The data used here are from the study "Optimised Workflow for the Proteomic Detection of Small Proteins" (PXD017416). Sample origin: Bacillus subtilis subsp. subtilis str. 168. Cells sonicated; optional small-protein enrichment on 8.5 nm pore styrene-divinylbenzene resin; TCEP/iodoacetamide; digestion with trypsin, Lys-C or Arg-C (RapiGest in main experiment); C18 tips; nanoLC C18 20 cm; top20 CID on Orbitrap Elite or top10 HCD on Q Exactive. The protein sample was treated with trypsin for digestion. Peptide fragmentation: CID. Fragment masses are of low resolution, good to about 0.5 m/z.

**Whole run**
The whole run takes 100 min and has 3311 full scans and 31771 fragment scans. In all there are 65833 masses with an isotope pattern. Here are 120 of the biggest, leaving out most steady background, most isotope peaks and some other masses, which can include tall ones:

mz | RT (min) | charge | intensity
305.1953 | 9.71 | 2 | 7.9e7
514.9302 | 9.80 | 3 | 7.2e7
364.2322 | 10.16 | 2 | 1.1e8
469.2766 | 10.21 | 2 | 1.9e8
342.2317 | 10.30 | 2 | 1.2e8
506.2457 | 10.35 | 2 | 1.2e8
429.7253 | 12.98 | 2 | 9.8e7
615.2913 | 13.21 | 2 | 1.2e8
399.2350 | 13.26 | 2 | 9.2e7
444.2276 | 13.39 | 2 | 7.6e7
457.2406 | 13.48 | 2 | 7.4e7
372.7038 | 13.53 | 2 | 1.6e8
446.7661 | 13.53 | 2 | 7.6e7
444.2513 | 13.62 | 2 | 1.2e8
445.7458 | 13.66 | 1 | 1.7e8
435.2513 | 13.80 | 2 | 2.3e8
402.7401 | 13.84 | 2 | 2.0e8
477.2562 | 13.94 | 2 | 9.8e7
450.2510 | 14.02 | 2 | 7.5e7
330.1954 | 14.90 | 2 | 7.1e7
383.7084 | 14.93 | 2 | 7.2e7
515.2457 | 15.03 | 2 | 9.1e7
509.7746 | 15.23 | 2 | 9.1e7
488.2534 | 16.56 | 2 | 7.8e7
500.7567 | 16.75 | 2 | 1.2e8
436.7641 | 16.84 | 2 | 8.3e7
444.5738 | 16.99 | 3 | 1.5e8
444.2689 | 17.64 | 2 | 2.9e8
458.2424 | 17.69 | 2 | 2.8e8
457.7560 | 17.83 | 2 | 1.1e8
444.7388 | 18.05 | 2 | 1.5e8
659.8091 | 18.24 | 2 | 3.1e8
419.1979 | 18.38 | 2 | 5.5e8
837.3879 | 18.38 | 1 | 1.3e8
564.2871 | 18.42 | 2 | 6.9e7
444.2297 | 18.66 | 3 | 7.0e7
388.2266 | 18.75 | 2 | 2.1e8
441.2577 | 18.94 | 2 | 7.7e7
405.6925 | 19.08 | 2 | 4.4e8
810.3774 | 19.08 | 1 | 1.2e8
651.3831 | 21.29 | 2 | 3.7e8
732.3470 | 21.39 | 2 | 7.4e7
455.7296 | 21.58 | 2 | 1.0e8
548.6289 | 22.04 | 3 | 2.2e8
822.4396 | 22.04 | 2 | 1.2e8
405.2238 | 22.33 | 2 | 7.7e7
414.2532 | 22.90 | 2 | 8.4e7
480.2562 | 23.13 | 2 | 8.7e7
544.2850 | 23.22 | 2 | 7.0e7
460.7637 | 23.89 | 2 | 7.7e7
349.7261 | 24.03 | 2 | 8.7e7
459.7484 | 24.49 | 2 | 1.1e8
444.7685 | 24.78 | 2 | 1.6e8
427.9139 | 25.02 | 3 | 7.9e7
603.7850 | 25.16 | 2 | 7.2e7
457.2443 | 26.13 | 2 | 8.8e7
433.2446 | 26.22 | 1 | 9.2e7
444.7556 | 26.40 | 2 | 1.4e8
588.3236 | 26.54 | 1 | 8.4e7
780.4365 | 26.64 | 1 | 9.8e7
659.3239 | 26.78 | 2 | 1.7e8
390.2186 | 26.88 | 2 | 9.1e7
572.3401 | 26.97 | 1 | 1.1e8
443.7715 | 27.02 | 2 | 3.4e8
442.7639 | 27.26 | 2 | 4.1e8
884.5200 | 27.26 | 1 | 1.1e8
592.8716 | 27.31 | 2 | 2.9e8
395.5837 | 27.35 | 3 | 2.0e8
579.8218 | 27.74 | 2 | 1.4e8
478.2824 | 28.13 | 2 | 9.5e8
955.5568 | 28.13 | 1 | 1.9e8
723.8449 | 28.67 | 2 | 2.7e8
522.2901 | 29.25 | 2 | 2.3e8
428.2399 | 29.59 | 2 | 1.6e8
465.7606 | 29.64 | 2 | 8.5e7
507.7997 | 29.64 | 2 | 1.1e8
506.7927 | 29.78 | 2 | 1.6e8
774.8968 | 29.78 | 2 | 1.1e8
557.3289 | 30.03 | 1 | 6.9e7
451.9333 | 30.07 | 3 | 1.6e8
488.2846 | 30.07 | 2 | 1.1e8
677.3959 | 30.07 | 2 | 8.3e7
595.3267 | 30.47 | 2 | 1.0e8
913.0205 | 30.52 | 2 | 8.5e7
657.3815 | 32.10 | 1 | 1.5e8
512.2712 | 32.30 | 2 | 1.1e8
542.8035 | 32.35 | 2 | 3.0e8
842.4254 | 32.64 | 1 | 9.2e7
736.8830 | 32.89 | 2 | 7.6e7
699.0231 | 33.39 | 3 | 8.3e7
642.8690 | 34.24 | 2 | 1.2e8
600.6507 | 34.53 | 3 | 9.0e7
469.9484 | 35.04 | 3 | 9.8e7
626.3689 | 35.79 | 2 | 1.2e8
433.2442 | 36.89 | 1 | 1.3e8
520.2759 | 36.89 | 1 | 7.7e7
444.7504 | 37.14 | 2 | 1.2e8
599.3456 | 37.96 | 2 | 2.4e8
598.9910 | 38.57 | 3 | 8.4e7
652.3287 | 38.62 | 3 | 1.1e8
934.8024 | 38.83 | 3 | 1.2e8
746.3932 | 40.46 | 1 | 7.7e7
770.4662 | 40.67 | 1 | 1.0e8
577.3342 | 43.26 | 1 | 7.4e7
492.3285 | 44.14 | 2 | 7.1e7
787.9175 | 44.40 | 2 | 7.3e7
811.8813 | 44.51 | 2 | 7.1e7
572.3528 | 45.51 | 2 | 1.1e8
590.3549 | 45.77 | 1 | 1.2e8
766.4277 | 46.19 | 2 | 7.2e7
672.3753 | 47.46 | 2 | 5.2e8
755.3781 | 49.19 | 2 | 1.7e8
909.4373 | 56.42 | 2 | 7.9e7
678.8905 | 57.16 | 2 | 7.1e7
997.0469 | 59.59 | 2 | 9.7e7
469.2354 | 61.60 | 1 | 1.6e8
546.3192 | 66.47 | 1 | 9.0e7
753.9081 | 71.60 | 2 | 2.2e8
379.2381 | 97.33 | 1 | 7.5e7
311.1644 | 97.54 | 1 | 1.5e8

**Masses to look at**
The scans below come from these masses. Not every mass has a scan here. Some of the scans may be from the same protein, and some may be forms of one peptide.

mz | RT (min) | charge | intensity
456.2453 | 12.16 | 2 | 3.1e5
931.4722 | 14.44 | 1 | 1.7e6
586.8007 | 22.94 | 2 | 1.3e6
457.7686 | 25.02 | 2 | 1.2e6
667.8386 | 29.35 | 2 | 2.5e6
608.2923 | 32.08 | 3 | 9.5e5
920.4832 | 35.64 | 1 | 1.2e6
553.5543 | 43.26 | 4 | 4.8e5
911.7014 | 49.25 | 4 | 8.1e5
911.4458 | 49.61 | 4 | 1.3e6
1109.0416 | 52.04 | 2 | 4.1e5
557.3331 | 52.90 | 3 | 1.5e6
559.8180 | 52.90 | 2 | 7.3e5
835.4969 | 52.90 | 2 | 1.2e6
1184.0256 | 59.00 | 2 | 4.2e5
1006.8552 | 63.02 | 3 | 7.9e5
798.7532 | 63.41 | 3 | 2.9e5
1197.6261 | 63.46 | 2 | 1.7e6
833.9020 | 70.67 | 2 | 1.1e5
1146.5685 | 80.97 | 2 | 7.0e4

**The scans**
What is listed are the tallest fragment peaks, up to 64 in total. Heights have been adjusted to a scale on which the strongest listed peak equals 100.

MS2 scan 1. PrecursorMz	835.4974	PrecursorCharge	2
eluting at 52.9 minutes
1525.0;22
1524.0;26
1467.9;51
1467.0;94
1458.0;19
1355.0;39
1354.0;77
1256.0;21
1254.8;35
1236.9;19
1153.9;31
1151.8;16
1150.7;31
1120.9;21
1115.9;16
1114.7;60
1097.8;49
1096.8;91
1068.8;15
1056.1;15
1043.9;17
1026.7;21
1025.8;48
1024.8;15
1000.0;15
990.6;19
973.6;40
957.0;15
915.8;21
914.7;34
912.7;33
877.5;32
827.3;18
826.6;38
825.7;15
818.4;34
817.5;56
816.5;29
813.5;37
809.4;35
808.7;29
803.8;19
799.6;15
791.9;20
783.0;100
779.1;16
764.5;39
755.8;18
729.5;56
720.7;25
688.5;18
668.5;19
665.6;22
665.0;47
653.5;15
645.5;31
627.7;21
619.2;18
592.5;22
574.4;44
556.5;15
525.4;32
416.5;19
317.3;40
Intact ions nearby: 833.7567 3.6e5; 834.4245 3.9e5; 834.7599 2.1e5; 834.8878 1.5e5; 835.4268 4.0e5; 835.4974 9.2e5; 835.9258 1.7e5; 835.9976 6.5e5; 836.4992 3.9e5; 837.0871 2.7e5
Plausible peptides:
1) LVETLAERIAGTVLGK	confident
Protein: Dihydroneopterin aldolase (folB, P28823)
Annotation: 317.3 -> y3+, 416.5 -> y4+, 574.4 -> y6+, 645.5 -> y7+, 914.7 -> y9+, 1043.9 -> y10+, 1114.7 -> y11+, 665.0 -> y13++, 1458.0 -> y14+, 729.5 -> y14++, 779.1 -> y15++, 556.5 -> b5+, 912.7 -> b8+, 1025.8 -> b9+, 1096.8 -> b10+, 1254.8 -> b12+, 1354.0 -> b13+, 1467.0 -> b14+, 1524.0 -> b15+, 720.7 -> y14-H2O++, 1236.9 -> b12-H2O+, 826.6 -> prec-H2O++, 915.8 -> y9+ iso1, 1097.8 -> b10+ iso1, 1256.0 -> b12+ iso1, 1355.0 -> b13+ iso1, 1467.9 -> b14+ iso1, 1525.0 -> b15+ iso1

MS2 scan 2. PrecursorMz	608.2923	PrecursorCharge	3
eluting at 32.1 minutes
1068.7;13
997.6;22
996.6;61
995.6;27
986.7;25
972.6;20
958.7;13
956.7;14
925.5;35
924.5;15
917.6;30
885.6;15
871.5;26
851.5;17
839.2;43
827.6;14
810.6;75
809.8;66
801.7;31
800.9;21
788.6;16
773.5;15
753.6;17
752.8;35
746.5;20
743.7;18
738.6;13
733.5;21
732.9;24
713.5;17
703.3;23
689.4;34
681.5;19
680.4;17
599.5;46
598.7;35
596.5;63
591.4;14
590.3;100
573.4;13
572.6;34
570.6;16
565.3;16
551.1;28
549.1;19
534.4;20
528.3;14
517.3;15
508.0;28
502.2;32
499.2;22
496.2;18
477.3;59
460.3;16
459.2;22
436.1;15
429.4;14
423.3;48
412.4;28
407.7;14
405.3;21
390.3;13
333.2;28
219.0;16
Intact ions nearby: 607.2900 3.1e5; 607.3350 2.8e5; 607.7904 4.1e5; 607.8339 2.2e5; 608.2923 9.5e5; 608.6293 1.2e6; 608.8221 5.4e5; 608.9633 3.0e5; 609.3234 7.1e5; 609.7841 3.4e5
Plausible peptides:
1) GFDVRYLTGTDEHGQK	fairly confident
Protein: Methionine--tRNA ligase (metG, P37465)
Annotation: 713.5 -> y6+, 407.7 -> y7++, 871.5 -> y8+, 436.1 -> y8++, 972.6 -> y9+, 703.3 -> y12++, 752.8 -> y13++, 502.2 -> y13+++, 809.8 -> y14++, 851.5 -> b7+, 746.5 -> b13++, 839.2 -> b15++

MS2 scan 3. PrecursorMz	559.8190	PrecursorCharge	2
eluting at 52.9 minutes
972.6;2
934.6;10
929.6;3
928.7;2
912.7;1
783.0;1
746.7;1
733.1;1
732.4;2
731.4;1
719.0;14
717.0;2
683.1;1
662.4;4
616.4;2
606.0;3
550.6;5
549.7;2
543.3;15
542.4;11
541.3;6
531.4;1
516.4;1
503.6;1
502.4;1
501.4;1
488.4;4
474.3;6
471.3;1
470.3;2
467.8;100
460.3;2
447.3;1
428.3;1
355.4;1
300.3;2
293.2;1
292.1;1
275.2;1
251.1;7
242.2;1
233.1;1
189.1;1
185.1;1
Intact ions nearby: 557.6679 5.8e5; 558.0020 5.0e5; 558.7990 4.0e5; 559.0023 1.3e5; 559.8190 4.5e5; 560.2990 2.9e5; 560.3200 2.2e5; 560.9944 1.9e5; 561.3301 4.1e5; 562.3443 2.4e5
Plausible peptides:
1) ALPFMADLIK	tentative
Protein: Hypoxanthine-guanine phosphoribosyltransferase (hprT, P37472), if the peptide is right
Annotation: 488.4 -> y4+, 934.6 -> y8+, 467.8 -> y8++, 541.3 -> y5-H2O+, 543.3 -> b5-NH3+, 542.4 -> b5-H2O+ or y5-NH3+

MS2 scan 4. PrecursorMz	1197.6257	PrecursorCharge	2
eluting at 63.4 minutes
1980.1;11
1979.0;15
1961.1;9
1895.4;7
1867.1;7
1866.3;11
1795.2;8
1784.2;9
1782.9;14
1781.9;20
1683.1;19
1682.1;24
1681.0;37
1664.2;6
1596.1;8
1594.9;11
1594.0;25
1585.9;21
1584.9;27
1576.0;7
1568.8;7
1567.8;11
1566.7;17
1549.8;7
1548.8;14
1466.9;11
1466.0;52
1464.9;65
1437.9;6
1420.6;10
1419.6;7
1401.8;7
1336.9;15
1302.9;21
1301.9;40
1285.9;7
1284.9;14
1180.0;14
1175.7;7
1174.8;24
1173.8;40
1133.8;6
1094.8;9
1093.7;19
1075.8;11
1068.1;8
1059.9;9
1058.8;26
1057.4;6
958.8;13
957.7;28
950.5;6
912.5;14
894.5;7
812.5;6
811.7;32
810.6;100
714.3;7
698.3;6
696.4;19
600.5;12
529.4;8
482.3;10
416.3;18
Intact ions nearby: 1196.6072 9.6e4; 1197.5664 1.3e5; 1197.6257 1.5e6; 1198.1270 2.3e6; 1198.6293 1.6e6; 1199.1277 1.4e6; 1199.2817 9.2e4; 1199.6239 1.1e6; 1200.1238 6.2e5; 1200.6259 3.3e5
Plausible peptides:
1) ELGAELTSEYQDTFPLAIGVLK	confident
Protein: Hypoxanthine-guanine phosphoribosyltransferase (hprT, P37472)
Annotation: 416.3 -> y4+, 529.4 -> y5+, 600.5 -> y6+, 810.6 -> y8+, 957.7 -> y9+, 1058.8 -> y10+, 1173.8 -> y11+, 1301.9 -> y12+, 1464.9 -> y13+, 1594.0 -> y14+, 1681.0 -> y15+, 1781.9 -> y16+, 714.3 -> b7+, 1093.7 -> b10+, 1336.9 -> b12+, 1437.9 -> b13+, 1584.9 -> b14+, 1979.0 -> b18+, 1284.9 -> y12-NH3+, 1576.0 -> y14-H2O+, 482.3 -> b5-H2O+, 696.4 -> b7-H2O+, 912.5 -> b9-H2O+, 1075.8 -> b10-H2O+, 1419.6 -> b13-H2O+, 1420.6 -> b13-NH3+, 1566.7 -> b14-H2O+, 1961.1 -> b18-H2O+, 811.7 -> y8+ iso1, 958.8 -> y9+ iso1, 1059.9 -> y10+ iso1, 1094.8 -> b10+ iso1, 1174.8 -> y11+ iso1, 1285.9 -> y12-NH3+ iso1, 1302.9 -> y12+ iso1, 1466.0 -> y13+ iso1, 1585.9 -> b14+ iso1, 1594.9 -> y14+ iso1, 1682.1 -> y15+ iso1, 1782.9 -> y16+ iso1, 1980.1 -> b18+ iso1

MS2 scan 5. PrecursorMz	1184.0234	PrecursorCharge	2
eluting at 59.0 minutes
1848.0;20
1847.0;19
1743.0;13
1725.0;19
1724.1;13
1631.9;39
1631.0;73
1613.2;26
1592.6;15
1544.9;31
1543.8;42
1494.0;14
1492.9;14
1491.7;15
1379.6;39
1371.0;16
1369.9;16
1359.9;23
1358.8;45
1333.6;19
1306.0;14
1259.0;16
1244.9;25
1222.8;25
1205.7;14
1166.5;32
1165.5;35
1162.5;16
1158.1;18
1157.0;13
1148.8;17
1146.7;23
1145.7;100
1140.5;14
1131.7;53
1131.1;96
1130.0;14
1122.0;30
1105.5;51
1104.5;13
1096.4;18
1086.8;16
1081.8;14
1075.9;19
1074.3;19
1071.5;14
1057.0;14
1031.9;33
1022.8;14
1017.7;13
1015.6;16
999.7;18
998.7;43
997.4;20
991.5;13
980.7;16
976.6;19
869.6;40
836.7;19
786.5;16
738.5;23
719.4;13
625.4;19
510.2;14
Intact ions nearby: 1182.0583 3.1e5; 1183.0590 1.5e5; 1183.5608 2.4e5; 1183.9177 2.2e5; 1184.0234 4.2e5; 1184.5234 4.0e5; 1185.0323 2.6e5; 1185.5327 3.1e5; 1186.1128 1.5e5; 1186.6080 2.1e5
Plausible peptides:
1) SAFGGTSESGQNVFEMLDSFEK	confident
Protein: Flagellar hook-associated protein 3 (flgL, P96501)
Annotation: 625.4 -> y5+, 738.5 -> y6+, 869.6 -> y7+, 998.7 -> y8+, 1145.7 -> y9+, 1358.8 -> y11+, 1543.8 -> y13+, 1631.0 -> y14+, 1847.0 -> y16+, 1031.9 -> y19++, 1105.5 -> y20++, 1222.8 -> b13+, 1369.9 -> b14+, 1743.0 -> b17+, 1022.8 -> y19-H2O++, 1131.7 -> y21-H2O++, 719.4 -> b8-H2O+, 991.5 -> b11-H2O+, 1205.7 -> b13-NH3+, 999.7 -> y8+ iso1, 1146.7 -> y9+ iso1, 1359.9 -> y11+ iso1, 1371.0 -> b14+ iso1, 1544.9 -> y13+ iso1, 1631.9 -> y14+ iso1, 1848.0 -> y16+ iso1

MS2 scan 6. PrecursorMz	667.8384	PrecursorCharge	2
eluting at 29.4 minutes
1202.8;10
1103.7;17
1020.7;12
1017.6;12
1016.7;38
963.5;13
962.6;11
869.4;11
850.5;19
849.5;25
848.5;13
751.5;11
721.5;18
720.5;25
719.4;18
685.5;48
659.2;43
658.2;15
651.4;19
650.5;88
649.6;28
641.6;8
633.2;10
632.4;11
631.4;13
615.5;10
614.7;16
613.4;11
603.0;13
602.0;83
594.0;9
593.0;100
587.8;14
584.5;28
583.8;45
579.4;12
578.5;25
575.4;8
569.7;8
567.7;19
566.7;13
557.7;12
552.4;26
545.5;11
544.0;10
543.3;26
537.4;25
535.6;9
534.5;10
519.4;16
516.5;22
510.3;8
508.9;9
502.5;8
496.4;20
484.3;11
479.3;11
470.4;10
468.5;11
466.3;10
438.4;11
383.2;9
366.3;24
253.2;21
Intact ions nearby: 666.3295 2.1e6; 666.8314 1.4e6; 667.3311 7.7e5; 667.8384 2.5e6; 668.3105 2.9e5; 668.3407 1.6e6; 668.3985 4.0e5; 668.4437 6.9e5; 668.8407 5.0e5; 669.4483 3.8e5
Plausible peptides:
1) AELNRTPSFSVN	confident
Protein: NADH dehydrogenase (ahpF, P42974)
Annotation: 466.3 -> y4+, 650.5 -> y6+, 751.5 -> y7+, 584.5 -> b5+, 685.5 -> b6+, 1016.7 -> b9+, 1103.7 -> b10+, 1202.8 -> b11+, 602.0 -> b11++, 659.2 -> prec-H2O++, 651.4 -> y6+ iso1, 1017.6 -> b9+ iso1

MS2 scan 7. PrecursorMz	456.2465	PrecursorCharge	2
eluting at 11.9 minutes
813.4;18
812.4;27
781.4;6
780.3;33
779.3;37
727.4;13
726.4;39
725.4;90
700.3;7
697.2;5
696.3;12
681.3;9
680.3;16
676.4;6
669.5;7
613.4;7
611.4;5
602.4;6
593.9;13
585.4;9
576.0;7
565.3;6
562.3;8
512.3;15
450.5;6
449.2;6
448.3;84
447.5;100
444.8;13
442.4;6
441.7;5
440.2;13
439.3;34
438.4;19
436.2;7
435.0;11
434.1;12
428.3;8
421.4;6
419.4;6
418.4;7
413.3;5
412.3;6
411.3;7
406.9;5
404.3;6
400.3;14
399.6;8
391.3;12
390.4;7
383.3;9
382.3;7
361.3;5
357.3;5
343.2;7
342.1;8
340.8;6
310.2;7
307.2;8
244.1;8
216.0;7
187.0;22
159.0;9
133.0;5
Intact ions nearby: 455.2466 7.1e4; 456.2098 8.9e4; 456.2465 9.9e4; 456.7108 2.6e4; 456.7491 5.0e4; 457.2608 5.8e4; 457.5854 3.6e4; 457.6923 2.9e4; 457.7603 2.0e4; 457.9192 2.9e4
Plausible peptides:
1) VSGGVTTYK	confident
Protein: Membrane protein YknW (yknW, O31709)
Annotation: 310.2 -> y2+, 411.3 -> y3+, 512.3 -> y4+, 611.4 -> y5+, 725.4 -> y7+, 812.4 -> y8+, 187.0 -> b2+, 244.1 -> b3+, 400.3 -> b5+, 602.4 -> b7+, 382.3 -> b5-H2O+, 159.0 -> a2+, 447.5 -> prec-H2O++, 726.4 -> y7+ iso1, 813.4 -> y8+ iso1

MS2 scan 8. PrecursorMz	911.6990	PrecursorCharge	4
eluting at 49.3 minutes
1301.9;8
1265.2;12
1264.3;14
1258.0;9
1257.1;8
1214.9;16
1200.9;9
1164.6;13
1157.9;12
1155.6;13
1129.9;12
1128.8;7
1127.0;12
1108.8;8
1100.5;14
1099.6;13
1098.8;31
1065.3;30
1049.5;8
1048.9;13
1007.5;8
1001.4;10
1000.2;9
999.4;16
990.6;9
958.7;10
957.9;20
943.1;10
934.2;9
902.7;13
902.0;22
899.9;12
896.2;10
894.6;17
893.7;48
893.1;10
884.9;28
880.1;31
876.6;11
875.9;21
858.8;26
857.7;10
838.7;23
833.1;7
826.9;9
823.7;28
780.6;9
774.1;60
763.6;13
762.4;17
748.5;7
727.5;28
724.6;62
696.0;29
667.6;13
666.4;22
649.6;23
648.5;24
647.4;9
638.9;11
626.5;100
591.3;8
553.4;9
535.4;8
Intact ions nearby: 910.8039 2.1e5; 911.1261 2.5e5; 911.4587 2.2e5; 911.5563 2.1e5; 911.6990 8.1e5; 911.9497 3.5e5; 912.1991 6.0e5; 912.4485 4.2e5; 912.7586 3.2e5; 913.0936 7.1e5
Plausible peptides:
1) MGSGTDASEFADKEPFDVLVVGGGPAGASAAIYTARK picked at isotope +1	tentative
Protein: NADH dehydrogenase (ahpF, P42974), if the peptide is right
Annotation: 893.7 -> y8+, 696.0 -> y15++, 724.6 -> y16++, 774.1 -> y17++, 823.7 -> y18++, 880.1 -> y19++, 762.4 -> b15++, 943.1 -> b18++, 999.4 -> b19++, 1098.8 -> b21++, 1127.0 -> b22++, 1155.6 -> b23++, 894.6 -> y8+ iso1

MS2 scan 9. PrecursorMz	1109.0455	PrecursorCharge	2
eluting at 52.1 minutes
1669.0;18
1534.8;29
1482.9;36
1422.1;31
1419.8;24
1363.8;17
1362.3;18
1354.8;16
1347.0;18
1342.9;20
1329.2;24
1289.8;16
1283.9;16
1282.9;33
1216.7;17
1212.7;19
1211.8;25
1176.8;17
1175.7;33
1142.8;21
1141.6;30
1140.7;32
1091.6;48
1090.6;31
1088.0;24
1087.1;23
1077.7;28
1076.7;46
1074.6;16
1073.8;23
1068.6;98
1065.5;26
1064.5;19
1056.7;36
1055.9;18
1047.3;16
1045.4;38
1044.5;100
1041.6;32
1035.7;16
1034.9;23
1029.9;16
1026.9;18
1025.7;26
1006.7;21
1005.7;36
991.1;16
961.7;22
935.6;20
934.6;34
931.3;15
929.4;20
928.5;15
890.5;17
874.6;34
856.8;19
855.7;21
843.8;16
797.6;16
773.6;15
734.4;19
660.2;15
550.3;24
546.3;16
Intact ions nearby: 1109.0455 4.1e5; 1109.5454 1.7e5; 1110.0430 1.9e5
Plausible peptides:
1) STEINHDMLVAAAEAIAAC(cam)TK picked at isotope +1	confident
Protein: NAD-dependent malic enzyme 1 (mleA, P54572)
Annotation: 550.3 -> y5+, 734.4 -> y7+, 934.6 -> y9+, 1005.7 -> y10+, 1076.7 -> y11+, 1175.7 -> y12+, 1419.8 -> y14+, 1534.8 -> y15+, 928.5 -> b8+, 1041.6 -> b9+, 1140.7 -> b10+, 1211.8 -> b11+, 1482.9 -> b14+, 935.6 -> y9+ iso1, 1006.7 -> y10+ iso1, 1077.7 -> y11+ iso1, 1176.8 -> y12+ iso1, 1212.7 -> b11+ iso1

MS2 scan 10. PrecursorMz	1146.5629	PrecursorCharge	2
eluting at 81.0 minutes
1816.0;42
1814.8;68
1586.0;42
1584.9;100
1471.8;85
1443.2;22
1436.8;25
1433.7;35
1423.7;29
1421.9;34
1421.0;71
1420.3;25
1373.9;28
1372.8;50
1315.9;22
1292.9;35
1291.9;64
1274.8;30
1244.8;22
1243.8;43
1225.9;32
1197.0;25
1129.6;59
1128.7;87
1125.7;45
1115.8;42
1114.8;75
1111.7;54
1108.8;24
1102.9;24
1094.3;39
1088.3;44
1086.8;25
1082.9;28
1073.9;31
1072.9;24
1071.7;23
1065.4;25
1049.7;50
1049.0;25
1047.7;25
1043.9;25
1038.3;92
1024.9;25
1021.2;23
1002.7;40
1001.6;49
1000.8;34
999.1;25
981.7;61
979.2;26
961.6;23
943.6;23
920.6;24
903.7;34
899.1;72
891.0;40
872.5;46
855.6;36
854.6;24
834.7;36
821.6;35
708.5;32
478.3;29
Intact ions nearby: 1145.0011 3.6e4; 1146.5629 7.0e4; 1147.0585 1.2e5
Plausible peptides:
1) VLSDNEDVELEEVITEFIAQ	fairly confident
Protein: Flagellar hook-associated protein 3 (flgL, P96501)
Annotation: 478.3 -> y4+, 708.5 -> y6+, 821.6 -> y7+, 920.6 -> y8+, 1049.7 -> y9+, 1291.9 -> y11+, 1421.0 -> y12+, 872.5 -> b8+, 1001.6 -> b9+, 1114.8 -> b10+, 1243.8 -> b11+, 1372.8 -> b12+, 1471.8 -> b13+, 1584.9 -> b14+, 1274.8 -> y11-NH3+, 854.6 -> b8-H2O+, 855.6 -> b8-NH3+, 1115.8 -> b10+ iso1, 1244.8 -> b11+ iso1, 1292.9 -> y11+ iso1, 1373.9 -> b12+ iso1, 1421.9 -> y12+ iso1, 1586.0 -> b14+ iso1

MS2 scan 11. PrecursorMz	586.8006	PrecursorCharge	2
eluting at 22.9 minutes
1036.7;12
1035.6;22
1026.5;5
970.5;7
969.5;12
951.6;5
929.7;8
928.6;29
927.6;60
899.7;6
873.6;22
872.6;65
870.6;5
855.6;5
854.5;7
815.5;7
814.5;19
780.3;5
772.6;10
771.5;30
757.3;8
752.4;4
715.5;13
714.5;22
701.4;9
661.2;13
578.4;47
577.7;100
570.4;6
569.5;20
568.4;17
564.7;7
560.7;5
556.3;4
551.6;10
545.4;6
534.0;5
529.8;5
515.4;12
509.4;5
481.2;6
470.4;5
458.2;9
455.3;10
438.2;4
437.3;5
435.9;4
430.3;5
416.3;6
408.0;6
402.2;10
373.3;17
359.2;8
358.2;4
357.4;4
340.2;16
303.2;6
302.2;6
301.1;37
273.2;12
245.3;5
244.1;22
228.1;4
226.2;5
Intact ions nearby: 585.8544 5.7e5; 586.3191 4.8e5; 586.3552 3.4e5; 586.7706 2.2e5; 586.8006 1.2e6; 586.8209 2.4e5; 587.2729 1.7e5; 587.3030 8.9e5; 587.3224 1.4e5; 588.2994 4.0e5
Plausible peptides:
1) HYTPEELVGK	confident
Protein: Methionine--tRNA ligase (metG, P37465)
Annotation: 303.2 -> y3+, 416.3 -> y4+, 545.4 -> y5+, 771.5 -> y7+, 872.6 -> y8+, 1035.6 -> y9+, 301.1 -> b2+, 402.2 -> b3+, 757.3 -> b6+, 969.5 -> b8+, 1026.5 -> b9+, 854.5 -> y8-H2O+, 481.2 -> b4-H2O+, 951.6 -> b8-H2O+, 273.2 -> a2+, 577.7 -> prec-H2O++, 772.6 -> y7+ iso1, 855.6 -> y8-H2O+ iso1, 873.6 -> y8+ iso1, 970.5 -> b8+ iso1, 1036.7 -> y9+ iso1

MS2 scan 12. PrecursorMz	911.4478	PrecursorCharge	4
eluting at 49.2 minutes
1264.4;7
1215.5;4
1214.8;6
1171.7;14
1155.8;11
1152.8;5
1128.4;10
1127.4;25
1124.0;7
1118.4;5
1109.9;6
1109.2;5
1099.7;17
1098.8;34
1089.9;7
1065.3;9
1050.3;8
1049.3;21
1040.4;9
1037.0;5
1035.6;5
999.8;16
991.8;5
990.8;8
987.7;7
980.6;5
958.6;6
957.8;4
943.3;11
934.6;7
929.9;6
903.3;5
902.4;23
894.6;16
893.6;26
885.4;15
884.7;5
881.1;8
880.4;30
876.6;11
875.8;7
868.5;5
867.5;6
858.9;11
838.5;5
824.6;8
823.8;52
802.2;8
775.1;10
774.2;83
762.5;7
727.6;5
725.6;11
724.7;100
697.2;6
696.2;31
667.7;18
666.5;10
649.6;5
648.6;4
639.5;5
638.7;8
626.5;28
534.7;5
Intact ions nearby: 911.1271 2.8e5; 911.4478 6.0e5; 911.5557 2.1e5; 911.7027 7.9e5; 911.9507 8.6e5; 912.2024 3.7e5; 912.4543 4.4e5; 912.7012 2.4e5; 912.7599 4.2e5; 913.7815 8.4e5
Plausible peptides:
1) MGSGTDASEFADKEPFDVLVVGGGPAGASAAIYTARK	fairly confident
Protein: NADH dehydrogenase (ahpF, P42974)
Annotation: 893.6 -> y8+, 980.6 -> y9+, 667.7 -> y14++, 696.2 -> y15++, 724.7 -> y16++, 774.2 -> y17++, 823.8 -> y18++, 880.4 -> y19++, 1109.2 -> y23++, 943.3 -> b18++, 999.8 -> b19++, 1049.3 -> b20++, 1098.8 -> b21++, 1127.4 -> b22++, 1155.8 -> b23++, 894.6 -> y8+ iso1

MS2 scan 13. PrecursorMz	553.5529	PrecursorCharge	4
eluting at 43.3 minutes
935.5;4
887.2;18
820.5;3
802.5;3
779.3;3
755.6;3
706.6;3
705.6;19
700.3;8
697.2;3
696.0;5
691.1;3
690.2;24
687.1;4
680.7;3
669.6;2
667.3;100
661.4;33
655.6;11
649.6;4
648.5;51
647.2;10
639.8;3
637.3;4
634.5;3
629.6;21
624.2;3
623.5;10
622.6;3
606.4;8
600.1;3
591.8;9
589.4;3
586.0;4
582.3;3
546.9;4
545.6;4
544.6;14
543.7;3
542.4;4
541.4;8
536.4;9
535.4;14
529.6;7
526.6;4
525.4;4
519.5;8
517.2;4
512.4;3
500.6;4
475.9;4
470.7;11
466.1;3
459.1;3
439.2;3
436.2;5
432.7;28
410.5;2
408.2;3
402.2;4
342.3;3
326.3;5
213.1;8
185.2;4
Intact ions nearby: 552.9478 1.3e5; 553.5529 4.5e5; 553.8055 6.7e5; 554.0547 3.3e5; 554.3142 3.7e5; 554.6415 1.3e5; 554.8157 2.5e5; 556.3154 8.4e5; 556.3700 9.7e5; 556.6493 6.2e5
Plausible peptides:
1) IVILDTFNPQGSHLEIMRK	confident
Protein: Uncharacterized protein YxbB (yxbB, P46326)
Annotation: 648.5 -> y11++, 432.7 -> y11+++, 705.6 -> y12++, 470.7 -> y12+++, 887.2 -> y15++, 629.6 -> y16+++, 667.3 -> y17+++, 700.3 -> y18+++, 213.1 -> b2+, 326.3 -> b3+, 439.2 -> b4+, 655.6 -> b6+, 802.5 -> b7+, 185.2 -> a2+

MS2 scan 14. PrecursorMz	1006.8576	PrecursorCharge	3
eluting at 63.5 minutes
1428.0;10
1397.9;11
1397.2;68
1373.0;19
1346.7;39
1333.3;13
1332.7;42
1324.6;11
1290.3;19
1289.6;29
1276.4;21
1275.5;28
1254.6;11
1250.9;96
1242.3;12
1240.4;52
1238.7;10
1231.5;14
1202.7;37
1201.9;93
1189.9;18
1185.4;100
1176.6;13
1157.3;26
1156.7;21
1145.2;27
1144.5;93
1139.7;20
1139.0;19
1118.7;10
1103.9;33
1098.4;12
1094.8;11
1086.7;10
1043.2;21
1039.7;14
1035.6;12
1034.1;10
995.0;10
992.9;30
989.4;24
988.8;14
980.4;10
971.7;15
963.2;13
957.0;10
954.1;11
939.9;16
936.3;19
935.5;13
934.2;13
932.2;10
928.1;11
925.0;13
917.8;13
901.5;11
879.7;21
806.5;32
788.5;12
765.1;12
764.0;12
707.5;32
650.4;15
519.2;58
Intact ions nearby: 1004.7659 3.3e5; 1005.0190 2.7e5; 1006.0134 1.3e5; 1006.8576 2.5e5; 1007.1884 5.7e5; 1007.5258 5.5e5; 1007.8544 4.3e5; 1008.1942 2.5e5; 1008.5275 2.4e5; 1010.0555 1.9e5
Plausible peptides: unassigned

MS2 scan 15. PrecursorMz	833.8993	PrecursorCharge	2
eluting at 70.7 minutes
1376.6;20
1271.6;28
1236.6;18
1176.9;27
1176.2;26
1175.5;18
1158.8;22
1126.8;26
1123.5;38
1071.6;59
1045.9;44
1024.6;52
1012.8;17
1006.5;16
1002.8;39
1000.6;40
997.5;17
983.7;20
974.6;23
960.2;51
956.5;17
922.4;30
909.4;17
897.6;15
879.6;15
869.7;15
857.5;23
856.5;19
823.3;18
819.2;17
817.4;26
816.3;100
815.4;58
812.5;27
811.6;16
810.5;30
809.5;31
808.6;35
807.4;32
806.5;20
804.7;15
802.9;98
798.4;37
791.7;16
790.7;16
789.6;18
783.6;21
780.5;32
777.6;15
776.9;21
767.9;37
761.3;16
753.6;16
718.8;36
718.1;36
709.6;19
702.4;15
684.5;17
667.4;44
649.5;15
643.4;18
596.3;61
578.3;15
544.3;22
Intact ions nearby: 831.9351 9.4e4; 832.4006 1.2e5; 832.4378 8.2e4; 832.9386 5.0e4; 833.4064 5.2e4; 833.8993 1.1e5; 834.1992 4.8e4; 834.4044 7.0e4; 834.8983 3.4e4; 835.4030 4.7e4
Plausible peptides:
1) DMLALVDELASM(cam)SSK	doubtful
2) DMLALVDELASMSSK(cam)	doubtful
Same sequence; the site is what is uncertain.
Protein: NADH dehydrogenase (ahpF, P42974), if the peptide is right
Annotation for the first candidate: 596.3 -> y5+, 667.4 -> y6+, 780.5 -> y7+, 909.4 -> y8+, 1024.6 -> y9+, 1123.5 -> y10+, 1236.6 -> y11+, 544.3 -> b5+, 643.4 -> b6+, 1000.6 -> b9+, 1071.6 -> b10+, 1158.8 -> b11+, 1006.5 -> y9-H2O+

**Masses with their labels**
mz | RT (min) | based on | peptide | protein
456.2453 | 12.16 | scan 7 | VSGGVTTYK | yknW
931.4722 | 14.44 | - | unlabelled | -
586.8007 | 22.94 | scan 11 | HYTPEELVGK | metG
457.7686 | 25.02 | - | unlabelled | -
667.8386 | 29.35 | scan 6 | AELNRTPSFSVN | ahpF
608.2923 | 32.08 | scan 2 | GFDVRYLTGTDEHGQK | metG
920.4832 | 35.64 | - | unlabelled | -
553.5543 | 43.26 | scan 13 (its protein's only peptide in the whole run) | IVILDTFNPQGSHLEIMRK | yxbB (rests on one peptide)
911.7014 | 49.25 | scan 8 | MGSGTDASEFADKEPFDVLVVGGGPAGASAAIYTARK picked at isotope +1 (only a guess) | ahpF, if the peptide is right
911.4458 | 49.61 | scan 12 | MGSGTDASEFADKEPFDVLVVGGGPAGASAAIYTARK | ahpF
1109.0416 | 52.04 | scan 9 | STEINHDMLVAAAEAIAAC(cam)TK picked at isotope +1 | mleA
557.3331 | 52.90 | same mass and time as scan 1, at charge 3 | LVETLAERIAGTVLGK | folB
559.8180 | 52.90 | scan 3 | ALPFMADLIK (uncertain) | hprT, if the peptide is right
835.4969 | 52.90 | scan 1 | LVETLAERIAGTVLGK | folB
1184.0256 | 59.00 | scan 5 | SAFGGTSESGQNVFEMLDSFEK | flgL
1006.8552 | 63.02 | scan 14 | unlabelled | -
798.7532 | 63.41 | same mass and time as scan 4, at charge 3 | ELGAELTSEYQDTFPLAIGVLK | hprT
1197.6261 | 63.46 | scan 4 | ELGAELTSEYQDTFPLAIGVLK | hprT
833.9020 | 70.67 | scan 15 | DMLALVDELASM(cam)SSK (only a guess) | ahpF, if the peptide is right
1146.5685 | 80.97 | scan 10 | VLSDNEDVELEEVITEFIAQ | flgL

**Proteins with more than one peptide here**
- Scans 2 and 11: 2 peptides of Methionine--tRNA ligase (metG, P37465). These scans cover residues 43-58 and 608-617 of its 664 residues.
- Scans 5 and 10: 2 peptides of Flagellar hook-associated protein 3 (flgL, P96501). These scans cover residues 179-200 and 255-274 of its 298 residues.
- Scans 6 and 12: 2 peptides of NADH dehydrogenase (ahpF, P42974). These scans cover residues 56-67 and 194-230 of its 509 residues. Scans 8 and 15 may belong here too.